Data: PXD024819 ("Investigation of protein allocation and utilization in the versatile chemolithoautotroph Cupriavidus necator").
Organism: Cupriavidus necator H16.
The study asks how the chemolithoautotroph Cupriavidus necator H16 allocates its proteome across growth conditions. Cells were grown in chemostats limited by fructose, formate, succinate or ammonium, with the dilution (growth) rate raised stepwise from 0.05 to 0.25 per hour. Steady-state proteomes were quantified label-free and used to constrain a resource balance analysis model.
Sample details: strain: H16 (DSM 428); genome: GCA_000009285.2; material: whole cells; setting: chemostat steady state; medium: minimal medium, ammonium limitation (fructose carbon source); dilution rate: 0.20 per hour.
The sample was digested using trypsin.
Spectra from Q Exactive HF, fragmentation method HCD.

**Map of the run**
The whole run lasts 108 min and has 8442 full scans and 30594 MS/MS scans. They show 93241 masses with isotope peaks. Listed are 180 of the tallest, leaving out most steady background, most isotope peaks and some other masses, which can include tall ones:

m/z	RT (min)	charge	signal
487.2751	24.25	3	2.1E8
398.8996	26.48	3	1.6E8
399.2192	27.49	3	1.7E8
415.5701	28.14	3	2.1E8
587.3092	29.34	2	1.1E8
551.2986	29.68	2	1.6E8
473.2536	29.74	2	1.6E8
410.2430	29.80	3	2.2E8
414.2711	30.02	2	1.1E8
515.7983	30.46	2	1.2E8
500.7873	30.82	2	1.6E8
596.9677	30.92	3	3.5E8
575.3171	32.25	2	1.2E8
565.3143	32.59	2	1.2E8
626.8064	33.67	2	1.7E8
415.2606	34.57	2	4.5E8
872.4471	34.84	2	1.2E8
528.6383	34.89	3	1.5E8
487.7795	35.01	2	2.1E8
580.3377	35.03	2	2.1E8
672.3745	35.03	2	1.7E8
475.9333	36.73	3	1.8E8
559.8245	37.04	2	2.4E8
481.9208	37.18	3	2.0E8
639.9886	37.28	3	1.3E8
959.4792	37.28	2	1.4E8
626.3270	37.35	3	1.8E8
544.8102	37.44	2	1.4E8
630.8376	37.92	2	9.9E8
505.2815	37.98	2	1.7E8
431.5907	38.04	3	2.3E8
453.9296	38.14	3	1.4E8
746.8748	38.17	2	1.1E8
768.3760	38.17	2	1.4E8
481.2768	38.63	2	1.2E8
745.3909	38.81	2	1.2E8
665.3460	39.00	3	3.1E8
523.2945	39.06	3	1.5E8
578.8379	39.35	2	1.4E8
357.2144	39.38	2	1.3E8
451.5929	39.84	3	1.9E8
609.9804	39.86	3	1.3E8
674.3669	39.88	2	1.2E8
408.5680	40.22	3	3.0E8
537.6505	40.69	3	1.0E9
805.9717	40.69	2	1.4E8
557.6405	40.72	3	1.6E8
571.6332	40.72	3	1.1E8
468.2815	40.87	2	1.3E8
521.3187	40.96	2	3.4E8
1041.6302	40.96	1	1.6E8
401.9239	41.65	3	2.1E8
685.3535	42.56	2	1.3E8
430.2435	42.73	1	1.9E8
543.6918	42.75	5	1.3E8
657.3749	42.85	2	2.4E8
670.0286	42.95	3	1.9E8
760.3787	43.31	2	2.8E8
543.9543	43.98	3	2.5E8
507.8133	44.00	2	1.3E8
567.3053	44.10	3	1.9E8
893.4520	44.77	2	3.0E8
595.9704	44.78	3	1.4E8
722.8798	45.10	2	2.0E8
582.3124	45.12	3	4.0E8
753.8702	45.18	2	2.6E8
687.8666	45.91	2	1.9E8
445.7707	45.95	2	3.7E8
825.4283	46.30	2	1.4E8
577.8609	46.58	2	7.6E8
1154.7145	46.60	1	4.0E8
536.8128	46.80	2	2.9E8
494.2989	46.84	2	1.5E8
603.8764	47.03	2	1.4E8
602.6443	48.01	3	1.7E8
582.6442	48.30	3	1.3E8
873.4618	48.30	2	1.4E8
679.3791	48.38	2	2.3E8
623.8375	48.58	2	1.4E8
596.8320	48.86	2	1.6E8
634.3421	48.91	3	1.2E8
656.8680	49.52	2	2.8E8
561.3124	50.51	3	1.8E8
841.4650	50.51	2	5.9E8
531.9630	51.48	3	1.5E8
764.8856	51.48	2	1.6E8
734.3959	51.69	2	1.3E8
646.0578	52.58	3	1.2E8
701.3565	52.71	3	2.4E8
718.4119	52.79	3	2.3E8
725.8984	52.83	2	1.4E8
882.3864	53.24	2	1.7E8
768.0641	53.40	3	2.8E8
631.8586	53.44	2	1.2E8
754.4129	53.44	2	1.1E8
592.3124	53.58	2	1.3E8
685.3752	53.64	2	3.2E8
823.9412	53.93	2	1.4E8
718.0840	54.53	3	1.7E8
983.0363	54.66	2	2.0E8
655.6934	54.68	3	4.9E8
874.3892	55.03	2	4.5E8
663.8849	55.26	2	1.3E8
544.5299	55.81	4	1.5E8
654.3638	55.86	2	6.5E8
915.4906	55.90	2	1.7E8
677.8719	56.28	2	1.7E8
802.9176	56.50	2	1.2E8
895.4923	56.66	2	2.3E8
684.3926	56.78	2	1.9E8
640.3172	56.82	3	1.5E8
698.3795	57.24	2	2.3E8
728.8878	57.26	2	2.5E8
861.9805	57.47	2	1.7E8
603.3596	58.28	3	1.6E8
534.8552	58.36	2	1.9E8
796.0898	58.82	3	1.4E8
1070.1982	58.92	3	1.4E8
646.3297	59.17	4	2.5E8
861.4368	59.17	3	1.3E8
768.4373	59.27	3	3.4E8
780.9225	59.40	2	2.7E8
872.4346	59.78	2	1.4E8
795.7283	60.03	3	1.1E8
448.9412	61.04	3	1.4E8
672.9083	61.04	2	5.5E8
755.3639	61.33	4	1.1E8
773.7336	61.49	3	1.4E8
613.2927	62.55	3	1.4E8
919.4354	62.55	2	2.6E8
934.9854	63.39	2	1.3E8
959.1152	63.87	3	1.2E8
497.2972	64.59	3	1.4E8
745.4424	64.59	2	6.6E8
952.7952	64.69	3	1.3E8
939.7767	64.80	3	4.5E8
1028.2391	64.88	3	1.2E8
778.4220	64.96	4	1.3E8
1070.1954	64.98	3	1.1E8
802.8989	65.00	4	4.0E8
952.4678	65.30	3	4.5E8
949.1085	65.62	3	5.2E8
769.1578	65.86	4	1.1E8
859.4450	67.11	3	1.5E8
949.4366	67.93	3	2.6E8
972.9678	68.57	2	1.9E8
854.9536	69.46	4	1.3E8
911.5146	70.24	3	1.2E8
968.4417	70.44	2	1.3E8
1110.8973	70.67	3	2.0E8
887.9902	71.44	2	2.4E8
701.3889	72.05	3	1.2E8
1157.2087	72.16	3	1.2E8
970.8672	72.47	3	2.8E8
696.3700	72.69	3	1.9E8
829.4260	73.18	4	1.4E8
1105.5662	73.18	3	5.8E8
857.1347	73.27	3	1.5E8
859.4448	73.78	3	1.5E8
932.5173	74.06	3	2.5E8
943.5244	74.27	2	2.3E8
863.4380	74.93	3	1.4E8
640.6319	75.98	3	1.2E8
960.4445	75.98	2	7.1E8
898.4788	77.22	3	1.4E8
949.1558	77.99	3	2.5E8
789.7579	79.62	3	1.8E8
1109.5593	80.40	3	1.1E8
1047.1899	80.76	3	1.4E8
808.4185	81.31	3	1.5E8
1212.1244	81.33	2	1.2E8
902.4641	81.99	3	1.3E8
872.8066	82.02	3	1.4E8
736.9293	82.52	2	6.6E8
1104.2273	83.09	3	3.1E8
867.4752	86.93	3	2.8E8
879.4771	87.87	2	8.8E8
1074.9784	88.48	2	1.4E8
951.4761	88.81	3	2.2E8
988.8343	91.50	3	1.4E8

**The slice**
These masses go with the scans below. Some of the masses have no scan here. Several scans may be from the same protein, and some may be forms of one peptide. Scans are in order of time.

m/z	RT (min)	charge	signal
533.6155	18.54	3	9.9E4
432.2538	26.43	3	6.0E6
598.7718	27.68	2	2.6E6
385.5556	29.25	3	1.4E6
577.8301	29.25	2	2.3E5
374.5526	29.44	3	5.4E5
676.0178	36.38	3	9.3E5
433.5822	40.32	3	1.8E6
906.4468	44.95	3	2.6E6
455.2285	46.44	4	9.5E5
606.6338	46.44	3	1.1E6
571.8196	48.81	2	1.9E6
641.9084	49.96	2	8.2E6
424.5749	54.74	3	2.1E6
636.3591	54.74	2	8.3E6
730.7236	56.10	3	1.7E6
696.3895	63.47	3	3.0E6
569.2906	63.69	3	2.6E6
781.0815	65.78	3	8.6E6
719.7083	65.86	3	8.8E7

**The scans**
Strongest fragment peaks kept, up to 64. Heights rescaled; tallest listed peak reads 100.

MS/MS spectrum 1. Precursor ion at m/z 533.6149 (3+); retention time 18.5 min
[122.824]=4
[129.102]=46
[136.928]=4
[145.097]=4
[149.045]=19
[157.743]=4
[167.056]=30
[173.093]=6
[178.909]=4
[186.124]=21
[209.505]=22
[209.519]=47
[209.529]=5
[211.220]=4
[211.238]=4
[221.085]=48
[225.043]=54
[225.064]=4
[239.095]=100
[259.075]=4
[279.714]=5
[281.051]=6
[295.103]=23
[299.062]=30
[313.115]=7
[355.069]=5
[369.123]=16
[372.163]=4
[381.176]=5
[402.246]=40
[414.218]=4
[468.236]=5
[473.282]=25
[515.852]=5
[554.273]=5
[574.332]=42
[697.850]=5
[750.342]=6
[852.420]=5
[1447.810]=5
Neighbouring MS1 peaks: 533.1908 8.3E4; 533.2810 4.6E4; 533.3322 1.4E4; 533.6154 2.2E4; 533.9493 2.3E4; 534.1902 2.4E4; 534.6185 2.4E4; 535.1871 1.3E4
Suggested sequence: unassigned

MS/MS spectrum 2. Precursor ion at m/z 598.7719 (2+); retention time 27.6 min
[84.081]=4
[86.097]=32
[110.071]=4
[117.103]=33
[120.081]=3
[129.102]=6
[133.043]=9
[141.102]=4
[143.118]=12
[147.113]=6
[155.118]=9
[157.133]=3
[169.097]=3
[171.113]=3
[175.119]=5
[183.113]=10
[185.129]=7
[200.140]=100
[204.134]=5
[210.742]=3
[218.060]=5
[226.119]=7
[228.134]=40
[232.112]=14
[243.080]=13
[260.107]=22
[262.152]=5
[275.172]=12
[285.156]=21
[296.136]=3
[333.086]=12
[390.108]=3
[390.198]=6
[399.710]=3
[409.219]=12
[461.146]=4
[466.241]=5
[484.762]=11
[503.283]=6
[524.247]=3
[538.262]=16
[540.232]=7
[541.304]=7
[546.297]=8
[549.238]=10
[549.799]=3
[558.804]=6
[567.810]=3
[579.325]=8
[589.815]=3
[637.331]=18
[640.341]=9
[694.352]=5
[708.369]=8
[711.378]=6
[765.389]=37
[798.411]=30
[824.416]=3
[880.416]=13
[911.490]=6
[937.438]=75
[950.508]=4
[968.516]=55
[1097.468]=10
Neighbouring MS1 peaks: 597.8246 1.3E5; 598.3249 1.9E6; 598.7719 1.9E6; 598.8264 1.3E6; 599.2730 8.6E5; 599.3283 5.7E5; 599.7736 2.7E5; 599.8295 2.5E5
Suggested sequence: VC(+57.02)GDGAVEFSR (prob. 99%)
Protein: UDP-N-acetylmuramoyl-tripeptide--D-alanyl-D-alanine ligase (murF, Q0K6M0)
Ions assigned: 937.44 y9, 765.39 y7, 260.11 b2, 637.33 y5, 538.26 y4, 232.11 a2, 880.42 y8, 333.09 internal C(+57.02)GD, 409.22 y3, 1097.47 y10, 549.24 y10^2+, 133.04 imm. C(cam), 708.37 y6, 540.23 y10-H2O^2+, 175.12 y1, 262.15 y2, 120.08 imm. F, 390.11 internal C(+57.02)GDG
Looks chimeric with: NIGISAHIDAGK (2+), giving 147.11 y1, 204.13 y2, 228.13 b2, 275.17 y3, 285.16 b3, 390.20 y4, 503.28 y5, 640.34 y6, 711.38 y7, 798.41 y8, 911.49 y9, 968.52 y10

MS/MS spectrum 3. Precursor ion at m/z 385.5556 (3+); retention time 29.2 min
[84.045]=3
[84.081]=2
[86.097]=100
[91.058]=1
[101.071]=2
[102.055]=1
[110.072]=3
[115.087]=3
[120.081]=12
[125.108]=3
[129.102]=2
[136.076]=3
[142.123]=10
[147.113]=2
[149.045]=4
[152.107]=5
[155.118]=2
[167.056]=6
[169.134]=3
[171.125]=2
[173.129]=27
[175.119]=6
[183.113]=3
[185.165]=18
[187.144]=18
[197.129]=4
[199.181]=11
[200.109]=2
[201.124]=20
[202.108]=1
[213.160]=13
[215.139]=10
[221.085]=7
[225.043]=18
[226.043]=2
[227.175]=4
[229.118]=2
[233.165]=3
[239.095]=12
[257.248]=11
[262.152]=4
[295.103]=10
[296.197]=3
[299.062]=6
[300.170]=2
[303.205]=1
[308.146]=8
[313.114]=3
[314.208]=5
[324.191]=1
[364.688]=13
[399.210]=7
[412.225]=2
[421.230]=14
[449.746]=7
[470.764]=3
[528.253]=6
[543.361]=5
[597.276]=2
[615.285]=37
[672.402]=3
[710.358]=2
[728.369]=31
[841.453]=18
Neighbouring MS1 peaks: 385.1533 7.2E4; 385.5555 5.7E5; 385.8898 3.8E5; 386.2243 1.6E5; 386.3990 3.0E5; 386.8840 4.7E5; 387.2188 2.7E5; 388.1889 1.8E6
Suggested sequence: LTVLLSEHSR (prob. 99%)
Protein: LysR family transcriptional regulator (H16_B0911, Q0K2S1)
Ions assigned: 86.10 imm. L/I, 615.29 y5, 728.37 y6, 173.13 internal TV-CO, 201.12 internal TV, 185.17 internal VL-CO, 841.45 y7, 187.14 a2, 421.23 y7^2+, 364.69 y6^2+, 213.16 internal VL, 199.18 internal LL-CO, 215.14 b2, 308.15 y5^2+, 399.21 y3, 175.12 y1, 528.25 y4, 314.21 b3, 197.13 b2-H2O, 262.15 y2, 227.18 internal LL, 183.11 internal TV-H2O, 84.05 imm. E-H2O, 296.20 b3-H2O, 110.07 imm. H, 470.76 y8^2+, 412.23 y7-H2O^2+, 710.36 y6-H2O, 597.28 y5-H2O, 200.11 y3^2+, 102.06 imm. E

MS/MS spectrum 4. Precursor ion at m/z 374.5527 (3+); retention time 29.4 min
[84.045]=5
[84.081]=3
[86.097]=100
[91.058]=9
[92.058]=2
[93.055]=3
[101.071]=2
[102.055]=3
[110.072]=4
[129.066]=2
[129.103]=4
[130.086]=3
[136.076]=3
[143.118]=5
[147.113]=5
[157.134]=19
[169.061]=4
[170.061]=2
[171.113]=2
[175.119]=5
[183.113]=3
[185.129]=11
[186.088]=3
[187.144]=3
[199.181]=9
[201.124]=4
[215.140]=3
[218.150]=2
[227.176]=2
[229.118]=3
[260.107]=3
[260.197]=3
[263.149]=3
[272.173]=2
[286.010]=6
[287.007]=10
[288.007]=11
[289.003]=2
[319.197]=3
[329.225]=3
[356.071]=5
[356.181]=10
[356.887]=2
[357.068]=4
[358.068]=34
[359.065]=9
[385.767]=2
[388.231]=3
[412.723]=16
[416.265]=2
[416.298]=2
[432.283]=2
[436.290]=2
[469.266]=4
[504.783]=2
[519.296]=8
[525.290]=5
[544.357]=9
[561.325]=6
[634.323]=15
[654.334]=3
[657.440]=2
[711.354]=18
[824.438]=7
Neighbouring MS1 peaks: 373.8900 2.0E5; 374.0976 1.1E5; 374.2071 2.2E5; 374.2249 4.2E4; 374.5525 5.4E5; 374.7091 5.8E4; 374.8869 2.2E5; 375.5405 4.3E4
Suggested sequence: LALLGEHNVR (prob. 99%)
Protein: UDP-N-acetylmuramoyl-tripeptide--D-alanyl-D-alanine ligase (murF, Q0K6M0)
Ions assigned: 86.10 imm. L/I, 157.13 a2, 711.35 y6, 412.72 y7^2+, 185.13 b2, 356.18 y6^2+, 199.18 internal LL-CO, 824.44 y7, 561.33 p^2+, 525.29 y4, 84.05 imm. E-H2O, 175.12 y1, 143.12 internal LG-CO, 469.27 y8^2+, 110.07 imm. H, 263.15 y4^2+, 654.33 y5, 388.23 y3, 102.06 imm. E, 504.78 y9^2+, 227.18 internal LL, 171.11 internal LG

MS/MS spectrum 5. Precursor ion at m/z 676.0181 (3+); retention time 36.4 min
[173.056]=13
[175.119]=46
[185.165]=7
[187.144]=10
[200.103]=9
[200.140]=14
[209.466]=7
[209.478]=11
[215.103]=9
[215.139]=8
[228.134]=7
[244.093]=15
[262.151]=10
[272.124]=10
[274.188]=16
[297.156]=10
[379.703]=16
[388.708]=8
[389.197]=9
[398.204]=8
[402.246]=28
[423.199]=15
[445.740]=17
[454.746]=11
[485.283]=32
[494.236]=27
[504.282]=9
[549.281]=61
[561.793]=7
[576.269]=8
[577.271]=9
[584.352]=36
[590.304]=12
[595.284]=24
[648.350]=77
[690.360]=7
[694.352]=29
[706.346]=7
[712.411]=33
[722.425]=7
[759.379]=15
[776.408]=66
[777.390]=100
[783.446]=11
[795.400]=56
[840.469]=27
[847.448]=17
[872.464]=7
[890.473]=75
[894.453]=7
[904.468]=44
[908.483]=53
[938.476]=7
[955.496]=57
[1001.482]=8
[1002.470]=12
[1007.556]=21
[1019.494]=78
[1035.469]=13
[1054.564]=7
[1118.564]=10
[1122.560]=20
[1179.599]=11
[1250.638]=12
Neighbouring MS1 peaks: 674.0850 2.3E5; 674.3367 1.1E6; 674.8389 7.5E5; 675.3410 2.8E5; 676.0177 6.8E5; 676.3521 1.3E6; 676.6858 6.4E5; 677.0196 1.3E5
Suggested sequence: ADVHATVTLVDGAQVM(+15.99)QVR (prob. 99%)
Protein: UDP-N-acetylmuramoyl-tripeptide--D-alanyl-D-alanine ligase (murF, Q0K6M0)
Ions assigned: 777.39 b8-H2O, 1019.49 y9, 648.35 y5, 890.47 b9-H2O, 776.41 y6, 549.28 y4, 955.50 y9-CH4SO, 795.40 b8, 908.48 b9, 175.12 y1, 904.47 y8, 584.35 y5-CH4SO, 712.41 y6-CH4SO, 485.28 y4-CH4SO, 694.35 b7, 402.25 y3, 494.24 b5, 840.47 y8-CH4SO, 595.28 b6, 1007.56 b10, 445.74 b9-H2O^2+, 847.45 y7, 274.19 y2, 423.20 b4, 244.09 internal DGA, 759.38 y6-NH3, 200.14 internal QV-CO, 173.06 internal DG, 1250.64 b13, 1002.47 y9-NH3, 590.30 b12^2+, 454.75 b9^2+, 783.45 y7-CH4SO, 1179.60 b12, 272.12 internal VDG, 1118.56 y10, 187.14 internal TL-CO, 215.10 internal DV, 504.28 b10^2+, 200.10 internal AQ, 389.20 b8-H2O^2+, 577.27 b6-H2O, 388.71 y6^2+, 215.14 internal TL, 1001.48 y9-H2O, 398.20 b8^2+, 561.79 b11^2+, 1054.56 y10-CH4SO, 228.13 internal QV

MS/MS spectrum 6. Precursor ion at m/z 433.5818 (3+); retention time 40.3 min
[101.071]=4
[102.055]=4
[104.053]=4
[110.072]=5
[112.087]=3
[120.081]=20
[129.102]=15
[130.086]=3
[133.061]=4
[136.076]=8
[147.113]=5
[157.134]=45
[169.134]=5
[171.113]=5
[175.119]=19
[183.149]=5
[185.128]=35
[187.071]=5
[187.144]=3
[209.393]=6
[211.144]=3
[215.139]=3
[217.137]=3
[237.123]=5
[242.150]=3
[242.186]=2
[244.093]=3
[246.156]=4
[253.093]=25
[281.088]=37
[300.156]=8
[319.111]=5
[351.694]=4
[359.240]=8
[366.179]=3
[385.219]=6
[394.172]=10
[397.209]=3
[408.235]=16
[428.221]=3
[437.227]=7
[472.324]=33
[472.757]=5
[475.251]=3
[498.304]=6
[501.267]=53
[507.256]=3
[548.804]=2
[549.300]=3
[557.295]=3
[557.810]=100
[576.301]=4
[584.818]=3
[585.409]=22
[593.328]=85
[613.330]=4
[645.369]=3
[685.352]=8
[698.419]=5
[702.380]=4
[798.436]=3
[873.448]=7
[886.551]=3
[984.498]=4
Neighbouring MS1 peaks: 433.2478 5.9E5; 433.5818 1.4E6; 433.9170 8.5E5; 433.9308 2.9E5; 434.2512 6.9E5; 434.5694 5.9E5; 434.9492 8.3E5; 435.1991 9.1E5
Suggested sequence: IALGELGAGWRR (prob. 50%); or LALGELGAGWRR (prob. 50%)
The sequence fits with Ile and with Leu.
Protein: UDP-N-acetylmuramoyl-tripeptide--D-alanyl-D-alanine ligase (murF, Q0K6M0)
Ions assigned (first sequence): 557.81 y10^2+, 593.33 y11^2+, 501.27 y9^2+, 157.13 a2, 185.13 b2, 175.12 y1, 408.24 y7^2+, 300.16 internal LGE, 685.35 y6-NH3, 171.11 internal LG, 472.76 y8^2+, 187.07 internal GE, 102.06 imm. E, 984.50 y9-NH3, 351.69 y6^2+, 702.38 y6, 112.09 imm. R-NH3, 798.44 y7-NH3, 584.82 y11-NH3^2+, 242.15 internal ALG, 557.30 y4-NH3, 549.30 y10-NH3^2+, 548.80 y10-H2O^2+
Looks chimeric with: RVEIFLKPIQG (3+), giving 385.22 b3, 498.30 b4, 645.37 b5, 886.55 b7

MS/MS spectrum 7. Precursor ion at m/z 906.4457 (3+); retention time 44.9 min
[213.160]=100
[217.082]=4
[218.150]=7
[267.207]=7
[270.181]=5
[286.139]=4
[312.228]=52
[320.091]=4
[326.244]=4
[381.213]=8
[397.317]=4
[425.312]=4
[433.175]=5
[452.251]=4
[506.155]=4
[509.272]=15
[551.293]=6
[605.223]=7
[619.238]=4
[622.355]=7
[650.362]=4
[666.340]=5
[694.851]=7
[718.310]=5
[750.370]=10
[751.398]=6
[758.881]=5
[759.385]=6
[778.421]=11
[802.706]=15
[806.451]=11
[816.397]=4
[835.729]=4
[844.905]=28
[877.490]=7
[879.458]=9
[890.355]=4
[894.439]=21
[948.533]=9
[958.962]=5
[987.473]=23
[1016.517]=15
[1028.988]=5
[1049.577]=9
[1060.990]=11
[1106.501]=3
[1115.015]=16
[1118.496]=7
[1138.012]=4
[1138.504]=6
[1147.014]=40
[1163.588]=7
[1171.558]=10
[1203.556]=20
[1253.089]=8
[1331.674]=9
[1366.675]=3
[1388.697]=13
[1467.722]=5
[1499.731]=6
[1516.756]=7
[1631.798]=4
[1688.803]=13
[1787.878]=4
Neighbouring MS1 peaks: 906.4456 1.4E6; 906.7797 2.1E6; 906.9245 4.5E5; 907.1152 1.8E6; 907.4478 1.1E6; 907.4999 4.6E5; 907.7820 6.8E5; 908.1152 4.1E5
Suggested sequence: VLVLGDM(+15.99)GEVGDQGPAFHQEIGAYAK (prob. 99%)
Protein: UDP-N-acetylmuramoyl-tripeptide--D-alanyl-D-alanine ligase (murF, Q0K6M0)
Ions assigned: 213.16 b2, 312.23 b3, 1147.01 y22^2+, 844.91 y16^2+, 987.47 y19^2+, 894.44 y17^2+, 1203.56 y23^2+, 1115.02 y22-CH4SO^2+, 509.27 y5, 802.71 y23^3+, 1016.52 y9, 1388.70 y13, 1688.80 y16, 1060.99 y20^2+, 1171.56 y23-CH4SO^2+, 750.37 y14-NH3^2+, 1331.67 y12, 879.46 y8, 381.21 y3, 1253.09 y24^2+, 694.85 y13^2+, 622.36 y6, 1516.76 y14, 1118.50 y21^2+, 1163.59 y10, 218.15 y2, 751.40 y7, 1138.50 y22-NH3^2+, 1499.73 y14-NH3, 759.39 y14^2+ iso1, 1028.99 y20-CH4SO^2+, 433.18 internal LGDM(+15.99), 758.88 y14^2+, 958.96 y18^2+, 666.34 y12^2+, 270.18 internal VLG, 816.40 y15^2+, 286.14 internal LGD, 326.24 internal LVL, 1787.88 y17, 397.32 a4, 1138.01 y22-H2O^2+, 425.31 b4, 320.09 internal GDM(+15.99), 452.25 y4, 835.73 y24^3+

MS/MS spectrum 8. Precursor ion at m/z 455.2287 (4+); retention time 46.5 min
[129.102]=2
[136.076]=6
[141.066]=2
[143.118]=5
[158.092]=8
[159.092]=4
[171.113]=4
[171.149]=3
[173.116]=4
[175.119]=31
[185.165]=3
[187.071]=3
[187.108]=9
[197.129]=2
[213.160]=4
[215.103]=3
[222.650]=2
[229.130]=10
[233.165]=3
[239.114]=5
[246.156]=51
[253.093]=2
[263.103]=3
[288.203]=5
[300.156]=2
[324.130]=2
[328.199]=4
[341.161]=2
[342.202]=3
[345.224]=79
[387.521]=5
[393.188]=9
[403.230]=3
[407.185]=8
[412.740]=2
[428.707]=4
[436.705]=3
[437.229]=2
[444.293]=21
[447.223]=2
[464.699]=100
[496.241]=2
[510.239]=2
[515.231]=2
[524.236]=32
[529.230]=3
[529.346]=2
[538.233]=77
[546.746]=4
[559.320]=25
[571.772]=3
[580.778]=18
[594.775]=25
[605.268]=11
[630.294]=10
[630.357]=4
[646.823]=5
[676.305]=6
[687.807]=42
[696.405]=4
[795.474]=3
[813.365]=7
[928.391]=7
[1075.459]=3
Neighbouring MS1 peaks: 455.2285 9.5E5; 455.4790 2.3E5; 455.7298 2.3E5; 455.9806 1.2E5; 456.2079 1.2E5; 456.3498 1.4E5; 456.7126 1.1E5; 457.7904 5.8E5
Suggested sequence: GERFDAHDFIADVVAR (prob. 99%)
Protein: UDP-N-acetylmuramoyl-tripeptide--D-alanyl-D-alanine ligase (murF, Q0K6M0)
Ions assigned: 464.70 b8^2+, 345.22 y3, 538.23 b9^2+, 246.16 y2, 687.81 b12^2+, 175.12 y1, 559.32 y5, 594.78 b10^2+, 444.29 y4, 605.27 b5, 229.13 y2-NH3, 630.29 b11^2+, 187.11 internal DV-CO, 407.19 b7^2+, 158.09 y1-NH3, 928.39 b8, 813.37 b7, 676.31 b6, 143.12 internal VA-CO, 173.12 y3^2+, 630.36 y6, 328.20 y3-NH3, 171.11 internal VA, 215.10 internal DV, 187.07 b2, 263.10 internal FD, 1075.46 b9, 529.23 b9-H2O^2+, 324.13 internal DAH, 253.09 internal HD, 447.22 internal DFIA, 300.16 internal IAD, 222.65 y4^2+

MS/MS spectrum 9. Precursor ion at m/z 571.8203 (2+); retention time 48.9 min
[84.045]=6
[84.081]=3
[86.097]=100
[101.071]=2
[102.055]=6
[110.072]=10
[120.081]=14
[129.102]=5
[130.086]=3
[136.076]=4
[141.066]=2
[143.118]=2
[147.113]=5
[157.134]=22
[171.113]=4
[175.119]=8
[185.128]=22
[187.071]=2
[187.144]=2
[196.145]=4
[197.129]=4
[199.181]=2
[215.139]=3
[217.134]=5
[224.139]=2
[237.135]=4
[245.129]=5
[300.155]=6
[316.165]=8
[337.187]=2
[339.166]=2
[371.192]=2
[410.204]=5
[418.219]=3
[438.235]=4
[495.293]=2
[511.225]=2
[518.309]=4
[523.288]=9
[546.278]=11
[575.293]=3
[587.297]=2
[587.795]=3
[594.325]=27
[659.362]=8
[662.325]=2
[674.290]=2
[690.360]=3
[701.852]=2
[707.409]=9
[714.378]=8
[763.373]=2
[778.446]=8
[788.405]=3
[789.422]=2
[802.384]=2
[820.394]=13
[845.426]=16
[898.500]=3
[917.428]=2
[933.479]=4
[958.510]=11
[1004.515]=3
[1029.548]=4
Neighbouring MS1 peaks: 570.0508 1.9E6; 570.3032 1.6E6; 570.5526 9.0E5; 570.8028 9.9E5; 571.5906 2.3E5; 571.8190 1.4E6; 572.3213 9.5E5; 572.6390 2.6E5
Suggested sequence: IALGELGAGWR (prob. 50%); or LALGELGAGWR (prob. 50%)
The sequence fits with Ile and with Leu.
Protein: UDP-N-acetylmuramoyl-tripeptide--D-alanyl-D-alanine ligase (murF, Q0K6M0)
Ions assigned (first sequence): 86.10 imm. L/I, 157.13 a2, 185.13 b2, 845.43 y8, 546.28 y5, 958.51 y9, 707.41 b8-H2O, 659.36 y6, 175.12 y1, 102.06 imm. E, 300.16 internal LGE, 84.05 imm. E-H2O, 1029.55 y10, 171.11 internal LG, 788.41 y7, 418.22 y3, 143.12 internal LG-CO, 371.19 internal ALGE, 187.07 internal GE

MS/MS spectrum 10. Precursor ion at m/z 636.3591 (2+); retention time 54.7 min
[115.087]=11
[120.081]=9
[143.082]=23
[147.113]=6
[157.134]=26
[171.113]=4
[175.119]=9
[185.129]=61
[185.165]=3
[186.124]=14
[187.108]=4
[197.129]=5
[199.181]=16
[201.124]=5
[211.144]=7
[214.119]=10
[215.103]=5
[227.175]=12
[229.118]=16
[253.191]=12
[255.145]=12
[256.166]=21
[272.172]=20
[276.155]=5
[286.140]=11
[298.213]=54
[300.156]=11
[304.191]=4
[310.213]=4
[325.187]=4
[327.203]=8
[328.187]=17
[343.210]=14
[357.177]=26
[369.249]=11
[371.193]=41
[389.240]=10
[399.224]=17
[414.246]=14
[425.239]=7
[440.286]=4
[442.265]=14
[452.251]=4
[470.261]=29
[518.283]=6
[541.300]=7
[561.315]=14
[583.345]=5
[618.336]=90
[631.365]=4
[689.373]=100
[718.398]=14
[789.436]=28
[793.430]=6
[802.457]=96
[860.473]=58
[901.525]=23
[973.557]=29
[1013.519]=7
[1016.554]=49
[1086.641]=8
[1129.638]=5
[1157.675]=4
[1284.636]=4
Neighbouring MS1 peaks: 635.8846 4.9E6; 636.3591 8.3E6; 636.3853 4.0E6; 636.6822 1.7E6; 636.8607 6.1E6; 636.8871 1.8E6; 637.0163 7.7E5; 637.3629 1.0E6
Suggested sequence: AAIDVLAGFAAPR (prob. 99%)
Protein: UDP-N-acetylmuramoyl-tripeptide--D-alanyl-D-alanine ligase (murF, Q0K6M0)
Ions assigned: 689.37 y7, 802.46 y8, 618.34 y6, 1016.55 y10, 371.19 b4, 470.26 b5, 901.53 y9, 143.08 b2, 256.17 b3, 272.17 y2, 328.19 internal IDV, 399.22 internal AIDV, 229.12 internal ID, 561.32 y5, 414.25 y4, 442.27 a5, 343.21 y3, 255.15 y2-NH3, 300.16 internal AID, 115.09 a2, 175.12 y1, 120.08 imm. F, 583.35 b6, 215.10 internal DV, 1129.64 y11, 201.12 internal ID-CO, 187.11 internal DV-CO, 452.25 b5-H2O
Looks chimeric with: LALLAASLELEK (2+), giving 147.11 y1, 185.13 b2, 276.16 y2, 298.21 b3, 389.24 y3, 518.28 y4, 631.37 y5, 718.40 y6, 789.44 y7, 860.47 y8, 973.56 y9, 1086.64 y10, 1157.68 y11

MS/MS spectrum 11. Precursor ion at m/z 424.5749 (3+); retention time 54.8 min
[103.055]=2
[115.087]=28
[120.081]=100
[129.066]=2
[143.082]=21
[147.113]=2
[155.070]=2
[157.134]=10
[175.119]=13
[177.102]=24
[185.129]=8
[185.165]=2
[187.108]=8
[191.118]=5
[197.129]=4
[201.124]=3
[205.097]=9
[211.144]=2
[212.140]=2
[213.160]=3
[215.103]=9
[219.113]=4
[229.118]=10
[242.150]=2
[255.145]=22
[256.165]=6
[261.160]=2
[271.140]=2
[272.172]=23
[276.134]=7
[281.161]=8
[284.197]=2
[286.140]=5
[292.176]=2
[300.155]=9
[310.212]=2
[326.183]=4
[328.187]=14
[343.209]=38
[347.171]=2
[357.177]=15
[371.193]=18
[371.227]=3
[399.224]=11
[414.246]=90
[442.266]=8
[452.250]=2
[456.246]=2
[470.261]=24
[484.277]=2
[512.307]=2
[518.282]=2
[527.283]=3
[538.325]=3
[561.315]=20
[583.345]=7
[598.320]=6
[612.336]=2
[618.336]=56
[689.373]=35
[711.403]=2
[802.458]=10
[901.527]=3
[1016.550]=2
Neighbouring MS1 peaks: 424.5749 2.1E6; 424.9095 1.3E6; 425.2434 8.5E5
The same neutral mass as scan 10, in a different charge state and at about the same time. Recurring here: scan 10's y3, y4, y5, y6, y7, y8, y9 and y10.
Suggested sequence: AAIDVLAGFAAPR (prob. 99%)
Protein: UDP-N-acetylmuramoyl-tripeptide--D-alanyl-D-alanine ligase (murF, Q0K6M0)
Ions assigned: 120.08 imm. F, 414.25 y4, 618.34 y6, 343.21 y3, 689.37 y7, 115.09 a2, 470.26 b5, 177.10 internal GF-CO, 272.17 y2, 255.15 y2-NH3, 143.08 b2, 561.32 y5, 371.19 b4, 328.19 internal IDV, 175.12 y1, 399.22 internal AIDV, 802.46 y8, 229.12 internal ID, 157.13 internal AI-CO, 215.10 internal DV, 300.16 internal AID, 205.10 internal GF, 442.27 a5, 187.11 internal DV-CO, 185.13 internal AI, 281.16 y5^2+, 276.13 internal AGF, 583.35 b6, 256.17 b3, 191.12 internal FA-CO, 326.18 y3-NH3, 219.11 internal FA, 201.12 internal ID-CO, 213.16 internal VL, 901.53 y9, 452.25 b5-H2O, 347.17 internal AGFA, 185.17 internal VL-CO, 284.20 internal VLA, 242.15 internal LAG, 711.40 b8, 1016.55 y10, 129.07 internal AG

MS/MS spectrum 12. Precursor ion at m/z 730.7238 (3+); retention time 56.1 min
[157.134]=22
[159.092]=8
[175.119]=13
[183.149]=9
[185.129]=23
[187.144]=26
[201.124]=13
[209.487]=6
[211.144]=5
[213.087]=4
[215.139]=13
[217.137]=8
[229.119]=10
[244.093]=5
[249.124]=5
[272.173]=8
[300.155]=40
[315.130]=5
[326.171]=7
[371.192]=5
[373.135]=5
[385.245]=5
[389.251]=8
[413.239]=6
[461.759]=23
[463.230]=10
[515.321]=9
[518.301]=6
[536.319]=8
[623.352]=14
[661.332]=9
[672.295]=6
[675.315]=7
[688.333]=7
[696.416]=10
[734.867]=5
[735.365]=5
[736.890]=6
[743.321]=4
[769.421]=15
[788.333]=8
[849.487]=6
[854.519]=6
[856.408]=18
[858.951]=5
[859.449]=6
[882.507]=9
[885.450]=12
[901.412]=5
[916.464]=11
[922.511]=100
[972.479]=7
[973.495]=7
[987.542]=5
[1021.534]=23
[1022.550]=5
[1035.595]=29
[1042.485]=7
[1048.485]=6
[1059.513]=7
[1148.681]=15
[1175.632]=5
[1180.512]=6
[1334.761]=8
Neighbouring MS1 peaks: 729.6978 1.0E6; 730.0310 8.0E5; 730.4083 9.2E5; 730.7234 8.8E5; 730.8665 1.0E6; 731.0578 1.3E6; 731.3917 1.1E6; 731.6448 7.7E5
Suggested sequence: LADLADQEWLLPEGHITLR (prob. 99%)
Protein: LysR family transcriptional regulator (H16_B0911, Q0K2S1)
Ions assigned: 922.51 y8, 300.16 b3, 1035.60 y9, 187.14 internal IT-CO, 185.13 b2, 461.76 y8^2+, 157.13 a2, 856.41 b8, 1148.68 y10, 201.12 internal DL-CO, 215.14 internal IT, 175.12 y1, 229.12 internal DL, 696.42 y6, 183.15 internal LP-CO, 1334.76 y11, 389.25 y3, 159.09 imm. W, 1042.49 b9, 518.30 y9^2+, 413.24 b4, 244.09 internal DQ, 211.14 internal LP, 385.25 a4, 373.14 internal DQE, 371.19 internal ADLA, 315.13 internal ADQ

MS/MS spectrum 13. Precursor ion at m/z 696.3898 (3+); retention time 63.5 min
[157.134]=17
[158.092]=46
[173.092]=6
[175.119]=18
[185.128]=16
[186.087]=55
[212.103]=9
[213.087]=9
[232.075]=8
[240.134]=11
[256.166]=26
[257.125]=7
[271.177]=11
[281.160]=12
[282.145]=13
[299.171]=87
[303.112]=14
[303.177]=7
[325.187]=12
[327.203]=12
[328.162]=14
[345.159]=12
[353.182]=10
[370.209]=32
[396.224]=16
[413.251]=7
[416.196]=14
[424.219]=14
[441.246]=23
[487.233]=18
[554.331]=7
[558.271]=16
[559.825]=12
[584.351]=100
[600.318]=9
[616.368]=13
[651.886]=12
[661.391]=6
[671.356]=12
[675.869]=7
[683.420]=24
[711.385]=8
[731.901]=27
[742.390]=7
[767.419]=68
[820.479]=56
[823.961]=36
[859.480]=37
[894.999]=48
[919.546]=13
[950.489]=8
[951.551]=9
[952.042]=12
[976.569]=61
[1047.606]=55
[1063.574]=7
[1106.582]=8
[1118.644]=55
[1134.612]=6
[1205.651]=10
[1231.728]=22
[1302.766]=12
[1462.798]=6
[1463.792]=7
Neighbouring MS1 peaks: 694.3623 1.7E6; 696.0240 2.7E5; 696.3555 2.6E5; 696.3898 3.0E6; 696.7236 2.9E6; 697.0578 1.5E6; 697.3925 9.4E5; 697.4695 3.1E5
Suggested sequence: NALAAIAC(+57.02)ALAAGVHVPAIQR (prob. 99%)
Protein: UDP-N-acetylmuramoyl-tripeptide--D-alanyl-D-alanine ligase (murF, Q0K6M0)
Ions assigned: 584.35 y5, 299.17 b3, 767.42 y15^2+, 976.57 y9, 820.48 y7, 1118.64 y11, 186.09 b2, 1047.61 y10, 895.00 y18^2+, 158.09 a2, 859.48 y17^2+, 823.96 y16^2+, 370.21 b4, 731.90 y14^2+, 256.17 internal ALA, 683.42 y6, 441.25 b5, 1231.73 y12, 175.12 y1, 157.13 internal AL-CO, 185.13 internal AL, 424.22 b5-NH3, 303.11 internal AC(+57.02)A, 416.20 internal AIAC(+57.02), 282.15 b3-NH3, 919.55 y8, 616.37 y12^2+, 281.16 b3-H2O, 559.83 y11^2+, 1302.77 y13, 345.16 internal IAC(+57.02), 327.20 internal ALAA, 651.89 y13^2+, 271.18 a3, 353.18 b4-NH3, 232.08 internal AC(+57.02), 554.33 b6, 1463.79 y14 iso1, 413.25 a5, 303.18 y2, 1462.80 y14

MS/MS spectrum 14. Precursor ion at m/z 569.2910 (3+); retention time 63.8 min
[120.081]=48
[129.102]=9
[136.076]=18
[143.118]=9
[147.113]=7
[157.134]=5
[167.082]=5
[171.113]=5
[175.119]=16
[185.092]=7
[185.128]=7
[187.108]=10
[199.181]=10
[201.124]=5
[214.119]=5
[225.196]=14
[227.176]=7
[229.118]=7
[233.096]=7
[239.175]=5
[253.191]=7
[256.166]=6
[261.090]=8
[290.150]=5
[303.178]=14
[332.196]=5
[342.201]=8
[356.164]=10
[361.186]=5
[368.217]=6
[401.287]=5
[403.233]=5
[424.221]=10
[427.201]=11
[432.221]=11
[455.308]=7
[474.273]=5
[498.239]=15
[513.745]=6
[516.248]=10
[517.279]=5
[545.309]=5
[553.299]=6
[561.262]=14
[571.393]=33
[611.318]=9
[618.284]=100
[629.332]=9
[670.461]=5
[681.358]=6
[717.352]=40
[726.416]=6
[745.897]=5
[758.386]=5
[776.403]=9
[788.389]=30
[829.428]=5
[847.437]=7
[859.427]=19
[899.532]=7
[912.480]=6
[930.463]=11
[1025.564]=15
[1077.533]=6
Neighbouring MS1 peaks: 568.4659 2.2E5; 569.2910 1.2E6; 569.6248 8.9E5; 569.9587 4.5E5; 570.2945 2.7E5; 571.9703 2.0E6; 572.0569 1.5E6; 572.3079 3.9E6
Suggested sequence: EMIAAIFAAAVGEEQR (prob. 99%)
Protein: UDP-N-acetylmuramoyl-tripeptide--D-alanyl-D-alanine ligase (murF, Q0K6M0)
Ions assigned: 618.28 y5, 120.08 imm. F, 717.35 y6, 788.39 y7, 859.43 y8, 175.12 y1, 498.24 b5-H2O, 561.26 y4, 303.18 y2, 930.46 y9, 427.20 b4-H2O, 432.22 y3, 356.16 b3-H2O, 516.25 b5, 629.33 b6, 143.12 internal AV-CO, 611.32 b6-H2O, 776.40 b7, 261.09 b2, 847.44 b8, 233.10 a2, 185.13 internal IA, 256.17 internal IAA, 1077.53 y10, 758.39 b7-H2O, 829.43 b8-H2O, 361.19 internal FAAA, 403.23 internal AAIF, 332.20 internal AIF, 290.15 internal FAA, 171.11 internal AV, 157.13 internal IA-CO, 214.12 internal AAA

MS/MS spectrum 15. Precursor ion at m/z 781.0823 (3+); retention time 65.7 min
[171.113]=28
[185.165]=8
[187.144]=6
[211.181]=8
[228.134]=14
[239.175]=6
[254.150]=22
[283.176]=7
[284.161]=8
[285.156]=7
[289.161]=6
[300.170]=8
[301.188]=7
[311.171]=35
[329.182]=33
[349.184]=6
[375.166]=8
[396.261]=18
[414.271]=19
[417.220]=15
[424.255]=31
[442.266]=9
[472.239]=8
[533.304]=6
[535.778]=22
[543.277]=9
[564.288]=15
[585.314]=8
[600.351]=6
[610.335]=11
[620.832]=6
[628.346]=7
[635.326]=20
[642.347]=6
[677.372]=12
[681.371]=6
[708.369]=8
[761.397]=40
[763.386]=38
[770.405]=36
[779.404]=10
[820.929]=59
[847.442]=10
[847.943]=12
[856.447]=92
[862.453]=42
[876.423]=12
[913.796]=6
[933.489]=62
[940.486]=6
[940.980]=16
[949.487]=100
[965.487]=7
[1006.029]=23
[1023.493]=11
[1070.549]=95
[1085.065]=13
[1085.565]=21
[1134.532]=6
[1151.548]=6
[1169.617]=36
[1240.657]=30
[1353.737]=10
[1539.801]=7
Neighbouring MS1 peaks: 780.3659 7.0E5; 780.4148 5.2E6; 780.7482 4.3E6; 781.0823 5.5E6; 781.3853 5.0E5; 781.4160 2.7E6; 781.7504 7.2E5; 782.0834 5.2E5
Suggested sequence: GIGTLWATGELAVHAVQAFGAGGR selected as M+2 (prob. 99%)
Protein: UDP-N-acetylmuramoyl-tripeptide--D-alanyl-D-alanine ligase (murF, Q0K6M0)
Ions assigned: 949.49 y19^2+, 1070.55 y11, 856.45 y18^2+, 933.49 y10, 820.93 y17^2+, 862.45 y9, 761.40 y16-H2O^2+, 763.39 y8, 1169.62 y12, 770.41 y16^2+, 311.17 b4-H2O, 329.18 b4, 424.26 b5-H2O, 1240.66 y13, 171.11 b2, 1006.03 y20^2+, 535.78 y11^2+, 1085.57 y22^2+ iso1, 635.33 y7, 414.27 a5, 940.98 y19-NH3^2+, 564.29 y6, 417.22 y5, 228.13 b3, 1085.07 y22^2+, 677.37 y14^2+, 847.94 y18-H2O^2+ iso1, 610.34 b6-H2O, 1353.74 y14, 847.44 y18-H2O^2+, 442.27 b5, 585.31 y12^2+, 300.17 internal LW, 1539.80 y16, 628.35 b6, 301.19 a4, 940.49 y19-H2O^2+, 681.37 b7-H2O, 620.83 y13^2+, 289.16 y3, 600.35 a6

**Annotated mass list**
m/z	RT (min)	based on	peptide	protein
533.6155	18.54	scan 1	not assigned	-
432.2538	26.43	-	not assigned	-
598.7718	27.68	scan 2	VC(+57.02)GDGAVEFSR	murF
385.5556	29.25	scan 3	LTVLLSEHSR	LysR family transcriptional regulator (Q0K2S1)
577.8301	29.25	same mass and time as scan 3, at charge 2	LTVLLSEHSR	LysR family transcriptional regulator (Q0K2S1)
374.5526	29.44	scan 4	LALLGEHNVR	murF
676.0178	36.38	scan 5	ADVHATVTLVDGAQVM(+15.99)QVR	murF
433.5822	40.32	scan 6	IALGELGAGWRR (I or L uncertain)	murF
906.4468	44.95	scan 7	VLVLGDM(+15.99)GEVGDQGPAFHQEIGAYAK	murF
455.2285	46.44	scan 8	GERFDAHDFIADVVAR	murF
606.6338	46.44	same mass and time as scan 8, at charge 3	GERFDAHDFIADVVAR	murF
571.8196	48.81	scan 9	IALGELGAGWR (I or L uncertain)	murF
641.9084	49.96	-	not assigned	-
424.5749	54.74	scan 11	AAIDVLAGFAAPR	murF
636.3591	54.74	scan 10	AAIDVLAGFAAPR	murF
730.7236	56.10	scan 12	LADLADQEWLLPEGHITLR	LysR family transcriptional regulator (Q0K2S1)
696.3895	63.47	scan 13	NALAAIAC(+57.02)ALAAGVHVPAIQR	murF
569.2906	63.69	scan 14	EMIAAIFAAAVGEEQR	murF
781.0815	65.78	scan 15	GIGTLWATGELAVHAVQAFGAGGR selected as M+2	murF
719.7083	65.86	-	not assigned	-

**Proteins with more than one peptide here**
- Scans 2, 4, 5, 6, 7, 8, 9, 10, 11, 13, 14 and 15: 11 peptides of UDP-N-acetylmuramoyl-tripeptide--D-alanyl-D-alanine ligase (murF, Q0K6M0). These scans cover residues 21-31, 50-65, 90-101, 121-136, 257-275, 285-315, 352-390 and 393-416 of its 466 residues.
- Scans 3 and 12: 2 peptides of LysR family transcriptional regulator (H16_B0911, Q0K2S1). These scans cover residues 185-203 and 288-297 of its 297 residues.